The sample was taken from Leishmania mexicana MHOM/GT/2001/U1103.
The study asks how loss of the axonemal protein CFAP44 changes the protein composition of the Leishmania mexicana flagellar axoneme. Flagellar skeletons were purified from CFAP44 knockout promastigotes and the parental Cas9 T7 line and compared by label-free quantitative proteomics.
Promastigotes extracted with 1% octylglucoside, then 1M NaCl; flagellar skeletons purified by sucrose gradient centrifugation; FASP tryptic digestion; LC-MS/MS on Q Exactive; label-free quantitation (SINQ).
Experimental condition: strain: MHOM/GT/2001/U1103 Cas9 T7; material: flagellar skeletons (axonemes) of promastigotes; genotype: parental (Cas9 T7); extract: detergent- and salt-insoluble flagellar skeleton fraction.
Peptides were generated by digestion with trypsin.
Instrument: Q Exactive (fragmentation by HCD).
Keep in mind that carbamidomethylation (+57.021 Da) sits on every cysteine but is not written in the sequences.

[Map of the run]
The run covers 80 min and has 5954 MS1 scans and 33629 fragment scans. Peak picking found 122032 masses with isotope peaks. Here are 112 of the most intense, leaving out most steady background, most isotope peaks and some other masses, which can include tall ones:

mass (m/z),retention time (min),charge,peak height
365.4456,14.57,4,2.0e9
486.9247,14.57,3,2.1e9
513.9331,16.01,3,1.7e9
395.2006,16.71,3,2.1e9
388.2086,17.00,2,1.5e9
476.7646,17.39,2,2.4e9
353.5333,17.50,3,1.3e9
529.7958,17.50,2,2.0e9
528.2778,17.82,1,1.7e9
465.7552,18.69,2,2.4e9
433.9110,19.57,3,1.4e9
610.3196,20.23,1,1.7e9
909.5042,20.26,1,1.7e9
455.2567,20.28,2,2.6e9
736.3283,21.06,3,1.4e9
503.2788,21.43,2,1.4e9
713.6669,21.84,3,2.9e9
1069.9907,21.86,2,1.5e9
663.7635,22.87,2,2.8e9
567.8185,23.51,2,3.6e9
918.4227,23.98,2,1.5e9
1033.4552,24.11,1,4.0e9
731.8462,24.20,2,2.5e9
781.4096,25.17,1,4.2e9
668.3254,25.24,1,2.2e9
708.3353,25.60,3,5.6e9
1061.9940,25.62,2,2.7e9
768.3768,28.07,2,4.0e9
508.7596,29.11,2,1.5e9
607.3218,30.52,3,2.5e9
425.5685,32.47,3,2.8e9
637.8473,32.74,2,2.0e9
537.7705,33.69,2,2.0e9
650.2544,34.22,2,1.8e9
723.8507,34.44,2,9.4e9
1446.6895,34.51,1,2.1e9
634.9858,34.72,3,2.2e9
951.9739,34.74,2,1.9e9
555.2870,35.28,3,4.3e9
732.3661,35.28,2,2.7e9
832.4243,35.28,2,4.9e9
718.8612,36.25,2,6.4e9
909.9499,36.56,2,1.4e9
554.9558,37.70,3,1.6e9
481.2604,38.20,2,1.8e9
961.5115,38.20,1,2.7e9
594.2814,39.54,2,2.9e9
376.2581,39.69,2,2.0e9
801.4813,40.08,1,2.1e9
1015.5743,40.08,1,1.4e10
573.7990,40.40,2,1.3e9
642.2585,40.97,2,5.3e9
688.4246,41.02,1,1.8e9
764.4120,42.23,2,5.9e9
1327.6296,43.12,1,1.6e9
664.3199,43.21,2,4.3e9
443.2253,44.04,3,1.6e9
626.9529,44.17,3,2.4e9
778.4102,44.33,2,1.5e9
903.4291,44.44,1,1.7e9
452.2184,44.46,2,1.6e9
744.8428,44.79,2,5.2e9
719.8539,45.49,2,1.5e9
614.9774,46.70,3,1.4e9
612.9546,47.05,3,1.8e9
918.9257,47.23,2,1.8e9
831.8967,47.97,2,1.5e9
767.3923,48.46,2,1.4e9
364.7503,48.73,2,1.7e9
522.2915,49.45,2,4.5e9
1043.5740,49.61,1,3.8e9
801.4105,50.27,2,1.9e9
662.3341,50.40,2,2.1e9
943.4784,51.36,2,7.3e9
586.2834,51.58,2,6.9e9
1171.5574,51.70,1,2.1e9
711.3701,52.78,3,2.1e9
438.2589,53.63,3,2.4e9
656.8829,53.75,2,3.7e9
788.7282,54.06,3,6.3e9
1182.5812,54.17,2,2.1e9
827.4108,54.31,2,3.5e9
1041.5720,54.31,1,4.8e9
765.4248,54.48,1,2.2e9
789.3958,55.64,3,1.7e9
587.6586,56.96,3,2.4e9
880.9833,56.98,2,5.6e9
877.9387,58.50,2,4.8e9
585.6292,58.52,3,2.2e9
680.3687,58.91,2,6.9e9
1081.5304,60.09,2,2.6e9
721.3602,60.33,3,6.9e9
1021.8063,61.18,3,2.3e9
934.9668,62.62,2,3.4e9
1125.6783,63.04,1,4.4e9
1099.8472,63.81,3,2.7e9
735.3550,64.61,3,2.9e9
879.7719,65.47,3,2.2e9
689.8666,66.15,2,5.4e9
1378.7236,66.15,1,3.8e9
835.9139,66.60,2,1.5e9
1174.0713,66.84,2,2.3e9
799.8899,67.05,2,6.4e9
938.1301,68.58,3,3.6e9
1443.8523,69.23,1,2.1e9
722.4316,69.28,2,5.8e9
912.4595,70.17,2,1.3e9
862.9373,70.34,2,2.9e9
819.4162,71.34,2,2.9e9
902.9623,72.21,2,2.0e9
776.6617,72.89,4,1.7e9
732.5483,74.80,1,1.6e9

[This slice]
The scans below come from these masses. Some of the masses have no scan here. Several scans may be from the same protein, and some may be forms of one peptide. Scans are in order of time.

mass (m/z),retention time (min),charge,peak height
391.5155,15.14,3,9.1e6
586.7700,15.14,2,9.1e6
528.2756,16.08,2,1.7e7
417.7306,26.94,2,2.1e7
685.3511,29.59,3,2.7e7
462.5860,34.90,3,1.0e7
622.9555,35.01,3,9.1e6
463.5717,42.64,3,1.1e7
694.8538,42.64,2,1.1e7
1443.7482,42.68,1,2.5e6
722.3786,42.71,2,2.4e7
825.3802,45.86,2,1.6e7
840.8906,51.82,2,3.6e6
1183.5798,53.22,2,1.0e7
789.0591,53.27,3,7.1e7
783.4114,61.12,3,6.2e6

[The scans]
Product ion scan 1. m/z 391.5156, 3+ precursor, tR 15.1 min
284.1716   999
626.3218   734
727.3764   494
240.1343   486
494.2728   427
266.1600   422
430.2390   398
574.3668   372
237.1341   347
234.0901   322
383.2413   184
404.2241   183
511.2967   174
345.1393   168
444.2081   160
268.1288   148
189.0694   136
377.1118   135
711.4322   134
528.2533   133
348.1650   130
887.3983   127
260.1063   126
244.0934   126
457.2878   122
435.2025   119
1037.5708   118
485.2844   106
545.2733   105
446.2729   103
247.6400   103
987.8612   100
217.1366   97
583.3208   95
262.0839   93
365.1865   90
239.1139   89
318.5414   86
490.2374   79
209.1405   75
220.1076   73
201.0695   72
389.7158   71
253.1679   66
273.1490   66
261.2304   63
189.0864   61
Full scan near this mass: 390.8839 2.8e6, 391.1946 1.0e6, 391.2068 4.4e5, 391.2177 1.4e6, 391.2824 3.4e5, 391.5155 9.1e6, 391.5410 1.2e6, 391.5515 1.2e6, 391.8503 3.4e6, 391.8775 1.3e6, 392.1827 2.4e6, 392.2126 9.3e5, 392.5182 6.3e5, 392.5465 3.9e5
Fragment assignments: 284.17 y2; 383.24 y3; 511.30 y4; 626.32 y5; 727.38 y6; 887.40 y7; 444.21 y7++; 266.16 y2-H2O; 494.27 y4-NH3; 247.64 y4-NH3++; 435.20 y7-H2O++; 268.13 b3-H2O; 209.14 int. VH-CO; 234.09 int. CT-CO; 237.13 int. VH; 244.09 int. DQ; 260.11 int. VC; 262.08 int. CT; 345.14 int. TDQ; 377.11 int. CTD
Ranked matches:
1. EGVCTDQVHK, probability 99%
From: Heat shock protein (LMXM_32_2390, E9B478)

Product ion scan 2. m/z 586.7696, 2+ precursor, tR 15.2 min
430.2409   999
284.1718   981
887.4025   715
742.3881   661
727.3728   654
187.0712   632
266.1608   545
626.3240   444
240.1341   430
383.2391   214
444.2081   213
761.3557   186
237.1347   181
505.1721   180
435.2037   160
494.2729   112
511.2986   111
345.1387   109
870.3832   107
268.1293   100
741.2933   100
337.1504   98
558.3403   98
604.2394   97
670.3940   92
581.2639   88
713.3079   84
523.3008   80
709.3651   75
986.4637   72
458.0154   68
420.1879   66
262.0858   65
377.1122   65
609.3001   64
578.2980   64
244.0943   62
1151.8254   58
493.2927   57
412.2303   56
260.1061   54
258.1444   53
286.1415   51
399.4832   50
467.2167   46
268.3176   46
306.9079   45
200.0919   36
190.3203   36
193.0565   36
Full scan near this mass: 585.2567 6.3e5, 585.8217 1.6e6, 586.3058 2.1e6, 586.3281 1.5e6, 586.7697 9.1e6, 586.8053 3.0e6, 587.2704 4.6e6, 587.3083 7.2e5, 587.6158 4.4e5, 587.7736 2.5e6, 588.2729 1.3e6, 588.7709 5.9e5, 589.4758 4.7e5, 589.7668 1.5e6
Same neutral mass as scan 1, in a different charge state and at about the same time. Shared peaks include that scan's y2, y3, y4, y5, y6, y7 and y7++.
Fragment assignments: 284.17 y2; 383.24 y3; 511.30 y4; 626.32 y5; 727.37 y6; 887.40 y7; 444.21 y7++; 986.46 y8; 187.07 b2; 286.14 b3; 266.16 y2-H2O; 494.27 y4-NH3; 609.30 y5-NH3; 709.37 y6-H2O; 870.38 y7-NH3; 435.20 y7-H2O++; 268.13 b3-H2O; 258.14 a3; 237.13 int. VH; 244.09 int. DQ; 260.11 int. VC; 262.09 int. CT; 345.14 int. TDQ; 377.11 int. CTD; 505.17 int. CTDQ
Ranked matches:
1. EGVCTDQVHK, probability 99%
From: Heat shock protein (LMXM_32_2390, E9B478)

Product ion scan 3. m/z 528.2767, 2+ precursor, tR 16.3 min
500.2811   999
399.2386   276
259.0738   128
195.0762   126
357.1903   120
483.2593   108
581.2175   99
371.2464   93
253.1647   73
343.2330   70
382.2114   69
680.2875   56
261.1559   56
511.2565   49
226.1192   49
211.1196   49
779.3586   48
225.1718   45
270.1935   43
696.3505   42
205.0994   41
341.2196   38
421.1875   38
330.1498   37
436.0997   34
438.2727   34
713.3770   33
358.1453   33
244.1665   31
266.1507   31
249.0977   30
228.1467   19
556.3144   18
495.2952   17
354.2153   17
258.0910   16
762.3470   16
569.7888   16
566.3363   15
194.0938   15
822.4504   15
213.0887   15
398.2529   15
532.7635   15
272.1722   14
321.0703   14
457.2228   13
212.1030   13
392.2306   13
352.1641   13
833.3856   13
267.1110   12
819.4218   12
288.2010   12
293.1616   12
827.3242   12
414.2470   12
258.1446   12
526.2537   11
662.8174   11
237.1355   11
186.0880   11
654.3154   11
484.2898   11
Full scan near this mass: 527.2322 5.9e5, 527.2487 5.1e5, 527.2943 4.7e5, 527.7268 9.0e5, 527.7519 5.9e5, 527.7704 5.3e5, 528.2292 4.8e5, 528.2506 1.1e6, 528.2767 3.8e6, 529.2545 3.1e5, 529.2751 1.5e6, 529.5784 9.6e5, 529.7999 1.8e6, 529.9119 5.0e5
Fragment assignments: 244.17 y2; 341.22 y3; 438.27 y4; 495.30 y5; 566.34 y6; 822.45 y9; 205.10 a2
Ranked matches:
1. MTGQAAGPPPK picked at isotope +1, probability 80%
From: Heat shock protein (LMXM_32_2390, E9B478), if the peptide is right

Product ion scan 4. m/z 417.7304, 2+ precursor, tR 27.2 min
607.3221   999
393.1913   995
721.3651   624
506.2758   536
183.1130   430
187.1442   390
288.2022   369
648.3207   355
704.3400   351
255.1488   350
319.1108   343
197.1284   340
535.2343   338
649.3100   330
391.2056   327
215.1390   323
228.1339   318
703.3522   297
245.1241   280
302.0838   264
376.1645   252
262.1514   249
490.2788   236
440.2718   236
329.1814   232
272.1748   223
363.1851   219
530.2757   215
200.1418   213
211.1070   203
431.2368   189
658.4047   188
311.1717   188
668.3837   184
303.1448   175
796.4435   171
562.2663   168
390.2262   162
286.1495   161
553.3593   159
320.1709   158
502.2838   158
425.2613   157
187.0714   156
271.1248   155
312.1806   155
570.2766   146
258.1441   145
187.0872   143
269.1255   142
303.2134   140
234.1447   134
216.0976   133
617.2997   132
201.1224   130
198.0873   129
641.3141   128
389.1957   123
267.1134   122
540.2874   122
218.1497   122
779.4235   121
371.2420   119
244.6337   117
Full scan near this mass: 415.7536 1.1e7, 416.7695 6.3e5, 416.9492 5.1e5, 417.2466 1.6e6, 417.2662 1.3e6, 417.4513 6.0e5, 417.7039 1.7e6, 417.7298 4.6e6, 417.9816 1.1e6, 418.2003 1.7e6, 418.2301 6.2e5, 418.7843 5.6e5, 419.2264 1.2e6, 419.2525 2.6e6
Fragment assignments: 262.15 y2; 393.19 y3; 506.28 y4; 607.32 y5; 721.37 y6; 228.13 b2; 329.18 b3; 245.12 y2-NH3; 376.16 y3-NH3; 244.63 y4-H2O++; 703.35 y6-H2O; 704.34 y6-NH3; 211.11 b2-NH3; 311.17 b3-H2O; 200.14 a2
Ranked matches:
1. LNTIMSR, probability 99%
From: Heat shock protein (LMXM_32_2390, E9B478)

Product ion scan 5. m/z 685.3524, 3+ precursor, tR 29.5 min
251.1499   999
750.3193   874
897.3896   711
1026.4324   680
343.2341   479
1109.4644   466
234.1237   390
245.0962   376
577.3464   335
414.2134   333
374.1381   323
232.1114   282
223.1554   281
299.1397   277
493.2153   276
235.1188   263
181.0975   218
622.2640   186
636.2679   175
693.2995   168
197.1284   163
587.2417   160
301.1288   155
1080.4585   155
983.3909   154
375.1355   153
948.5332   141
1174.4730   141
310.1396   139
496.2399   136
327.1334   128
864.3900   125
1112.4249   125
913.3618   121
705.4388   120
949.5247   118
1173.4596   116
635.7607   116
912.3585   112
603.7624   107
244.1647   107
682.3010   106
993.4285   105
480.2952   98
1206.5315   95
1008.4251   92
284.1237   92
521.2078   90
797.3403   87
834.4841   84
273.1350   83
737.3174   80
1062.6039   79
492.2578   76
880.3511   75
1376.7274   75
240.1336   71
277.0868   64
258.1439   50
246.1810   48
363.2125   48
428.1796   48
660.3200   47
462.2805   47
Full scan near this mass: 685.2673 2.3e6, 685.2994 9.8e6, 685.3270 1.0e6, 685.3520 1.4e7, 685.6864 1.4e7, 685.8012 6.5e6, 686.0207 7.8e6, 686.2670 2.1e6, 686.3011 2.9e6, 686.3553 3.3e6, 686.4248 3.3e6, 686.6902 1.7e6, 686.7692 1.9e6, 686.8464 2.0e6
Fragment assignments: nothing assigned
Ranked matches: none found
Some peaks fit a peptide that may have been co-isolated: VPM[Oxidation]EFGAECTGR/2 at m/z 685.30, with 197.13 b2; 493.22 y4; 622.26 y5; 693.30 y6; 750.32 y7; 897.39 y8; 1026.43 y9; 1173.46 y10

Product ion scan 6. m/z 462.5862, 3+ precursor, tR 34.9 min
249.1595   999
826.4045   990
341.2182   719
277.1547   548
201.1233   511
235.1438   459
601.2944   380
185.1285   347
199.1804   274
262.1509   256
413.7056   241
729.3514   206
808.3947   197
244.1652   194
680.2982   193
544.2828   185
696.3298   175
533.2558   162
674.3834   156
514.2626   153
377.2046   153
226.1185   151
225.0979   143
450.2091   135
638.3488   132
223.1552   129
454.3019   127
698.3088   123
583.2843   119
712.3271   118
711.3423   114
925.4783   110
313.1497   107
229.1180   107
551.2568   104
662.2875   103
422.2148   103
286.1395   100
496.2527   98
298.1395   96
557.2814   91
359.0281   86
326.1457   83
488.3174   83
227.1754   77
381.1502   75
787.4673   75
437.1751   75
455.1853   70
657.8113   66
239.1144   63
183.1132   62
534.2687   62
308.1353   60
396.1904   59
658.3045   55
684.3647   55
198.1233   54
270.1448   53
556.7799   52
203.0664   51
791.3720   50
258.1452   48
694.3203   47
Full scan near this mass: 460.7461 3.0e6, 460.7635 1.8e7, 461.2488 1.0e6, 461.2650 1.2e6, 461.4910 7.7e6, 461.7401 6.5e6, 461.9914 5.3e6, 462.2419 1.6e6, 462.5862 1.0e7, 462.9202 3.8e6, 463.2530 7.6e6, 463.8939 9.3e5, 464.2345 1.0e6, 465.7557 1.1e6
Fragment assignments: 377.20 y3; 514.26 y4; 601.29 y5; 729.35 y6; 826.40 y7; 413.71 y7++; 925.48 y8; 185.13 b2; 258.15 y2-H2O; 496.25 y4-H2O; 583.28 y5-H2O; 711.34 y6-H2O; 712.33 y6-NH3; 808.39 y7-H2O; 308.14 int. SHT-H2O; 313.15 int. PQS; 326.15 int. SHT; 450.21 int. PQSH; 455.19 int. SHTE; 551.26 int. PQSHT; 680.30 int. PQSHTE
Ranked matches:
1. ALLYVPQSHTEK, probability 99%
From: Heat shock protein (LMXM_32_2390, E9B478)

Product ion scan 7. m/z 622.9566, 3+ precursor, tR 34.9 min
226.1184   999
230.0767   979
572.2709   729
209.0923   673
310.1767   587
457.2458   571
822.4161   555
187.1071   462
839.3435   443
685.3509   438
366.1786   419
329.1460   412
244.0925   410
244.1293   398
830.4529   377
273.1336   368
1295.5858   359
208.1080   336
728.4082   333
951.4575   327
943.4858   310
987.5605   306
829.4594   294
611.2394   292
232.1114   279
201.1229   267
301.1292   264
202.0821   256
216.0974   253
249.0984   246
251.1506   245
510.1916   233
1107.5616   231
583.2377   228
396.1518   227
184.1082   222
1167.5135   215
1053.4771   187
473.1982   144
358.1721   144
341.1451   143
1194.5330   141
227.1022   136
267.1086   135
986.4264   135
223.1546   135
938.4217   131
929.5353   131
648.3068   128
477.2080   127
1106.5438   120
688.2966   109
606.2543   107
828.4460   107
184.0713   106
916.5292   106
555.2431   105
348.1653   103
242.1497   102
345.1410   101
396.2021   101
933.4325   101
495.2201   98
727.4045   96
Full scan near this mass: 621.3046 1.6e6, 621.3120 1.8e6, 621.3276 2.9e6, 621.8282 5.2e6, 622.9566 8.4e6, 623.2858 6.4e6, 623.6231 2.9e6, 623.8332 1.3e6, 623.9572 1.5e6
Fragment assignments: 310.18 y2; 457.25 y3; 685.35 y5; 822.42 y6; 951.46 y7; 1194.53 y9; 244.13 b2; 358.17 b3; 473.20 b4; 572.27 b5; 1295.59 b11; 226.12 b2-H2O; 227.10 b2-NH3; 341.15 b3-NH3; 555.24 b5-NH3; 583.24 b10-NH3++; 329.15 int. NDV; 345.14 int. TNE; 366.18 int. HID; 396.15 int. EEH; 495.22 int. EHID; 510.19 int. NEEH
Ranked matches:
1. DKNDVTNEEHIDFYK, probability 99%
From: Heat shock protein (LMXM_32_2390, E9B478)

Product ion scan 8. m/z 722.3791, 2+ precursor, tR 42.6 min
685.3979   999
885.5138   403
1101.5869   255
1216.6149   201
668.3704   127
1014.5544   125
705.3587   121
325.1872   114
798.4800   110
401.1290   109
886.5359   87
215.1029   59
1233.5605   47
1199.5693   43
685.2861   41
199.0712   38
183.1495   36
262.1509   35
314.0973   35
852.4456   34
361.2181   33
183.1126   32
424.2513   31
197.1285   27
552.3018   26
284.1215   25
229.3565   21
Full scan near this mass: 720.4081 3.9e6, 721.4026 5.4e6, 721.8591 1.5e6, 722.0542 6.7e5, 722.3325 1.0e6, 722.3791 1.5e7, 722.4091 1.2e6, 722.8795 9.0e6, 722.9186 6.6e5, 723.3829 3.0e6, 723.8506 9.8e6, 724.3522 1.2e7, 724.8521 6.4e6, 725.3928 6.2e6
Fragment assignments: 262.15 y2; 361.22 y3; 685.40 y6; 798.48 y7; 885.51 y8; 1014.55 y9; 1101.59 y10; 1216.61 y11; 668.37 y6-NH3; 215.10 int. VD; 325.19 int. PLN; 424.25 int. PLNV
Ranked matches:
1. GAVDSESIPLNVSR, probability 99%
From: Heat shock protein (LMXM_32_2390, E9B478)

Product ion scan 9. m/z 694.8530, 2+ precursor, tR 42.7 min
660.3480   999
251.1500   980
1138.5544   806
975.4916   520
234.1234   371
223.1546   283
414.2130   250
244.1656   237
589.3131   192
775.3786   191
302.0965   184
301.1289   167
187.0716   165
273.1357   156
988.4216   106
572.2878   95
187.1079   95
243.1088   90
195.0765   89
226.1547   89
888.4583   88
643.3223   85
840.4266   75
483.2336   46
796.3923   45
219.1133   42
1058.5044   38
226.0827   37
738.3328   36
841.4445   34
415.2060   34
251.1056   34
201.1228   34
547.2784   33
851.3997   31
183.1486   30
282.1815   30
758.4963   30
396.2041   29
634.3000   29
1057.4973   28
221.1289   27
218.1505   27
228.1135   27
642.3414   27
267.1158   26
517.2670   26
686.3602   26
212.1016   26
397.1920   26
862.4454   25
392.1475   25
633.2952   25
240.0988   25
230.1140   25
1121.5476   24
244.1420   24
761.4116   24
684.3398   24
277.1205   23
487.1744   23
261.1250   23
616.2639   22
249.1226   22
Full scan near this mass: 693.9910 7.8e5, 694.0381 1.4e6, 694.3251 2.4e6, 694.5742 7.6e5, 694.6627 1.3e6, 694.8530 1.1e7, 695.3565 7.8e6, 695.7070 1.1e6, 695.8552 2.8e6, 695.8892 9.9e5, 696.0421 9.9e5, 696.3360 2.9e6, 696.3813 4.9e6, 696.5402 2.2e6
Fragment assignments: 589.31 y5; 660.35 y6; 775.38 y7; 888.46 y8; 975.49 y9; 1138.55 y10; 251.15 b2; 414.21 b3; 572.29 y5-NH3; 642.34 y6-H2O; 643.32 y6-NH3; 396.20 b3-H2O; 483.23 b4-H2O; 223.15 a2; 187.07 int. DA; 187.11 int. SV; 201.12 int. SI; 273.14 int. HY-CO; 301.13 int. HY
Ranked matches:
1. LHYSIDAPMSVR, probability 99%
From: Heat shock protein (LMXM_32_2390, E9B478)

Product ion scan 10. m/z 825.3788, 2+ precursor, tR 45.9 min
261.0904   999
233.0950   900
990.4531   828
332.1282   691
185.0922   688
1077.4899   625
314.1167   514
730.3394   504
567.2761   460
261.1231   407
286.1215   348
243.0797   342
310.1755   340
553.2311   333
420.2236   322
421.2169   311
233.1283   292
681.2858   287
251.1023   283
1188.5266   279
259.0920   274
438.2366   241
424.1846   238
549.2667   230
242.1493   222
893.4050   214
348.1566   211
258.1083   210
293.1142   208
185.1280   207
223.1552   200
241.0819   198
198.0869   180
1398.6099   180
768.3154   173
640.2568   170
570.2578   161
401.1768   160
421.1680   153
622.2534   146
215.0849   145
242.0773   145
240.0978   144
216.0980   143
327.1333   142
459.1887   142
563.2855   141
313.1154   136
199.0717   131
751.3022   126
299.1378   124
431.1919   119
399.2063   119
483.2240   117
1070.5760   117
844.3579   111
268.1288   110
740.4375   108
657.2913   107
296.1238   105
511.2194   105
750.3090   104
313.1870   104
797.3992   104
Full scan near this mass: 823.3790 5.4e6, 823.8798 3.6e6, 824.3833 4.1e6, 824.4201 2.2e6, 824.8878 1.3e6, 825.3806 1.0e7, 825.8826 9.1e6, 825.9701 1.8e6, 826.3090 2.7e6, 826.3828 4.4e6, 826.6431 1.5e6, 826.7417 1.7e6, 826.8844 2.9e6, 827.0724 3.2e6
Fragment assignments: 310.18 y2; 438.24 y3; 567.28 y4; 730.34 y5; 893.41 y6; 990.45 y7; 1077.49 y8; 261.09 b2; 332.13 b3; 420.22 y3-H2O; 549.27 y4-H2O; 1188.53 y9-NH3; 243.08 b2-H2O; 314.12 b3-H2O; 233.10 a2; 185.09 int. SP; 185.13 int. AL; 198.09 int. QS-H2O; 216.10 int. QS; 233.13 int. PY-CO; 240.10 int. EQ-H2O; 242.15 int. LQ; 258.11 int. EQ; 261.12 int. PY; 293.11 int. YE; 299.14 int. YY-CO; 313.19 int. ALQ; 327.13 int. YY; 348.16 int. SPY; 424.18 int. PYY; 511.22 int. SPYY; 553.23 int. PYYE; 681.29 int. PYYEQ
Ranked matches:
1. EMALQSPYYEQYK, probability 99%
From: Heat shock protein (LMXM_32_2390, E9B478)

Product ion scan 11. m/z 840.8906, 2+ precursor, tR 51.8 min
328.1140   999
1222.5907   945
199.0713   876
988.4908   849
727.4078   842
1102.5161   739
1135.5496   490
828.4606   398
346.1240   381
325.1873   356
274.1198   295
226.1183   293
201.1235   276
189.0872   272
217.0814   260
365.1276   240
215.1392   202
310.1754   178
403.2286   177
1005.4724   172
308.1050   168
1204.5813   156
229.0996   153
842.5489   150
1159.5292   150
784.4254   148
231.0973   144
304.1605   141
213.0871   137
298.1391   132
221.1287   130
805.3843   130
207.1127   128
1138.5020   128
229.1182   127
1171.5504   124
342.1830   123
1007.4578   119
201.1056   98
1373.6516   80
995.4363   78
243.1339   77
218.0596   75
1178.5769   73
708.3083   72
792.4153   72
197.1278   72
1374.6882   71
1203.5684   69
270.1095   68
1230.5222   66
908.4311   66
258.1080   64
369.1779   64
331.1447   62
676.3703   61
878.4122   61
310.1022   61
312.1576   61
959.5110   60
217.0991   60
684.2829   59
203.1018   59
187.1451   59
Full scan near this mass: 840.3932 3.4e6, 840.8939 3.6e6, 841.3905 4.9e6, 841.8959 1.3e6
Fragment assignments: 304.16 y2; 403.23 y3; 727.41 y6; 828.46 y7; 988.49 y8; 1135.55 y9; 1222.59 y10; 217.08 b2; 346.12 b3; 1204.58 y10-H2O; 199.07 b2-H2O; 328.11 b3-H2O; 189.09 a2; 201.12 int. LS; 203.10 int. TE-CO; 213.09 int. TE-H2O; 215.14 int. EL-CO; 226.12 int. PQ; 229.12 int. VE; 231.10 int. TE; 243.13 int. EL; 325.19 int. PQV
Ranked matches:
1. DTELSFCTPQVVER, probability 90%
From: Heat shock protein (LMXM_32_2390, E9B478)
Probably co-isolated: FCGLTPAEEQEIMR/2 at m/z 840.89, with 308.11 b2; 365.13 b3; 805.38 y6; 1102.52 y9; 1203.57 y10

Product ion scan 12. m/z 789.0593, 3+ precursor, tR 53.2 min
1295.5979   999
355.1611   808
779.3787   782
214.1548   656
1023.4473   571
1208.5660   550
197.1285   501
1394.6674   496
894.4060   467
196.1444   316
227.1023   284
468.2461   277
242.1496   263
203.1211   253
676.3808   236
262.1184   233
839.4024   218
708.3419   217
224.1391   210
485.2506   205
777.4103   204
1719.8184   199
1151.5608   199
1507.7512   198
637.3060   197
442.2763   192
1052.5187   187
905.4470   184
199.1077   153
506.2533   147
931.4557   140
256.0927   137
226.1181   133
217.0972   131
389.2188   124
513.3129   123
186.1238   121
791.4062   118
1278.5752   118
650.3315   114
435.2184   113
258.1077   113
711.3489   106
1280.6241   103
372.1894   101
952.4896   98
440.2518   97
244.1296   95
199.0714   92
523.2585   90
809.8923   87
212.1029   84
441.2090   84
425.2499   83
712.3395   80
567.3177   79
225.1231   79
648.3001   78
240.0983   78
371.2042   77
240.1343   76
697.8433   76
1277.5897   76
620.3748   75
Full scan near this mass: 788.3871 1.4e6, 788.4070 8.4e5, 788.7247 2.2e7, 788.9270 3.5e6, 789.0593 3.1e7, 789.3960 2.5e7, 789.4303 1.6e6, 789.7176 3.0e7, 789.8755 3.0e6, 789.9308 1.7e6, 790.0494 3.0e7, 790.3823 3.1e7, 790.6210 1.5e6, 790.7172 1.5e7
Fragment assignments: 523.26 y4; 637.31 y5; 708.34 y6; 779.38 y7; 894.41 y8; 1023.45 y9; 1208.57 y11; 1295.60 y12; 648.30 y12++; 1394.67 y13; 697.84 y13++; 1507.75 y14; 931.46 y17++; 242.15 b2; 389.22 b3; 1277.59 y12-H2O; 1278.58 y12-NH3; 809.89 y15-NH3++; 224.14 b2-H2O; 225.12 b2-NH3; 371.20 b3-H2O; 372.19 b3-NH3; 485.25 b4-H2O; 711.35 b6-H2O; 839.40 b7-H2O; 952.49 b8-H2O; 214.15 a2; 186.12 int. GK; 199.11 int. PE-CO; 212.10 int. NP; 226.12 int. VSG-H2O; 227.10 int. PE; 240.10 int. EQ-H2O; 244.13 int. VSG; 258.11 int. EQ; 262.12 int. FN; 355.16 int. PEQ; 468.25 int. PEQL; 567.32 int. PEQLV
Ranked matches:
1. QLFNPEQLVSGKEDAANNYAR picked at isotope +1, probability 90%
From: Tubulin alpha chain (LMXM_13_0280, E9AP62)

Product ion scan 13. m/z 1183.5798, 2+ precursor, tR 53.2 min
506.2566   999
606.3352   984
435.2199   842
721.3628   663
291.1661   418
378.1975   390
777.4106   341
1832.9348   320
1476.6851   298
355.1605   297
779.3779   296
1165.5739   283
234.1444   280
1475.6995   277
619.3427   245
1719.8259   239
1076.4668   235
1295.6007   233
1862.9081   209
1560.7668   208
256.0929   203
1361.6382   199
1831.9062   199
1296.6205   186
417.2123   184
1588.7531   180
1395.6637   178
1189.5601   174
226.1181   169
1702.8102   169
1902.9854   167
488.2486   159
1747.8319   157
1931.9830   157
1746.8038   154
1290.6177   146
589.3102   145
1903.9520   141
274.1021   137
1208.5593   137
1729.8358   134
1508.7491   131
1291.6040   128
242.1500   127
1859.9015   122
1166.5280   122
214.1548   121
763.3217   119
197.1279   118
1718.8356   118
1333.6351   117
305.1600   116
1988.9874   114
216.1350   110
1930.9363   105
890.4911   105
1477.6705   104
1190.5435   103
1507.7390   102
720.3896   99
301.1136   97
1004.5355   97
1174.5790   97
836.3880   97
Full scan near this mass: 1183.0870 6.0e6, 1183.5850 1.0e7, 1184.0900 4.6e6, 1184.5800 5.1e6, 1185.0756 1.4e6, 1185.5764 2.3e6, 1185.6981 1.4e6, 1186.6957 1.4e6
Fragment assignments: 234.14 y2; 291.17 y3; 378.20 y4; 435.22 y5; 506.26 y6; 619.34 y7; 720.39 y8; 777.41 y9; 890.49 y10; 1004.54 y11; 274.10 b3; 1076.47 b10; 1189.56 b11; 1290.62 b12; 1361.64 b13; 1475.70 b14; 1588.75 b15; 1859.90 b18; 1930.94 b19; 216.14 y2-H2O; 417.21 y5-H2O; 488.25 y6-H2O; 256.09 b3-H2O; 355.16 b4-H2O; 1333.64 a13; 1560.77 a15; 1174.58 prec-NH3++; 242.15 int. IAG
Ranked matches:
1. DTGVGMTREELTANLGTIAGSGSK picked at isotope +1, probability 90%
From: Heat shock protein (LMXM_32_2390, E9B478)

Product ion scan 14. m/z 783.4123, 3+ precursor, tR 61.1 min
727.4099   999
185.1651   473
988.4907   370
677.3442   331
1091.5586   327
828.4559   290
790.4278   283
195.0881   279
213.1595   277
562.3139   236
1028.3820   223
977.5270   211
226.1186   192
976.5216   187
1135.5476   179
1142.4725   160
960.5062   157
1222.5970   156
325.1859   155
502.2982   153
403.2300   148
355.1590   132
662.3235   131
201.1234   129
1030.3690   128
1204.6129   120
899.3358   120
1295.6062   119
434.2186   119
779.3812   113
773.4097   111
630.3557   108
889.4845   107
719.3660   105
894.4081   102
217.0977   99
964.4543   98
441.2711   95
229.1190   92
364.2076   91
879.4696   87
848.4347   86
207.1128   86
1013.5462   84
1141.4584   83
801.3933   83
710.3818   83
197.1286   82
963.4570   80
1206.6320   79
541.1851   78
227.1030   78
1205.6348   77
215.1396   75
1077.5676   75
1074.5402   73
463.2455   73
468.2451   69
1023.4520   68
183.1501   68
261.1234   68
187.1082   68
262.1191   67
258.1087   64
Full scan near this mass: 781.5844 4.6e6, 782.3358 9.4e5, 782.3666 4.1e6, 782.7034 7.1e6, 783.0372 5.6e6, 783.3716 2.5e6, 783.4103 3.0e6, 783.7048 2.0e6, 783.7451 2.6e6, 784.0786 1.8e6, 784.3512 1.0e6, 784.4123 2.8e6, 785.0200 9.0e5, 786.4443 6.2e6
Compared with scan 11, the neutral mass is about 667.45 Da heavier. The peaks in common include that scan's y3, y6, y7, y8, y9 and y10.
Fragment assignments: 403.23 y3; 502.30 y4; 630.36 y5; 727.41 y6; 364.21 y6++; 828.46 y7; 988.49 y8; 1135.55 y9; 1222.60 y10; 213.16 b2; 441.27 b4; 1013.55 b9; 710.38 y6-NH3; 185.17 a2; 325.19 int. PQV
Ranked matches:
1. IVLDVKDTELSFCTPQVVER, probability 99%
From: Heat shock protein (LMXM_32_2390, E9B478)

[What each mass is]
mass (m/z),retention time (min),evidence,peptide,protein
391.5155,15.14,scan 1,EGVCTDQVHK,Heat shock protein (E9B478)
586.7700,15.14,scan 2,EGVCTDQVHK,Heat shock protein (E9B478)
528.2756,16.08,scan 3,MTGQAAGPPPK picked at isotope +1 (uncertain),"Heat shock protein (E9B478), if the peptide is right"
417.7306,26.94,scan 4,LNTIMSR,Heat shock protein (E9B478)
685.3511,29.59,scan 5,not assigned,-
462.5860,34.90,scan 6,ALLYVPQSHTEK,Heat shock protein (E9B478)
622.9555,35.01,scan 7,DKNDVTNEEHIDFYK,Heat shock protein (E9B478)
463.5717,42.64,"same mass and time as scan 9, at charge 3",LHYSIDAPMSVR,Heat shock protein (E9B478)
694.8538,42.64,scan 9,LHYSIDAPMSVR,Heat shock protein (E9B478)
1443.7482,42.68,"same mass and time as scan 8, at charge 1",GAVDSESIPLNVSR,Heat shock protein (E9B478)
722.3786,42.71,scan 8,GAVDSESIPLNVSR,Heat shock protein (E9B478)
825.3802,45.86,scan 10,EMALQSPYYEQYK,Heat shock protein (E9B478)
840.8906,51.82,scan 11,DTELSFCTPQVVER,Heat shock protein (E9B478)
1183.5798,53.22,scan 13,DTGVGMTREELTANLGTIAGSGSK picked at isotope +1,Heat shock protein (E9B478)
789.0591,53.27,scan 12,QLFNPEQLVSGKEDAANNYAR picked at isotope +1,Tubulin alpha chain (E9AP62)
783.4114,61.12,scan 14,IVLDVKDTELSFCTPQVVER,Heat shock protein (E9B478)

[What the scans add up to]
- Scans 1, 2, 4, 6, 7, 8, 9, 10, 11, 13 and 14: 10 peptides of Heat shock protein (LMXM_32_2390, E9B478). These scans cover residues 76-99, 172-191, 221-235, 248-271, 307-320, 368-377, 423-435 and 616-622 of its 634 residues. Scan 3 may belong here too.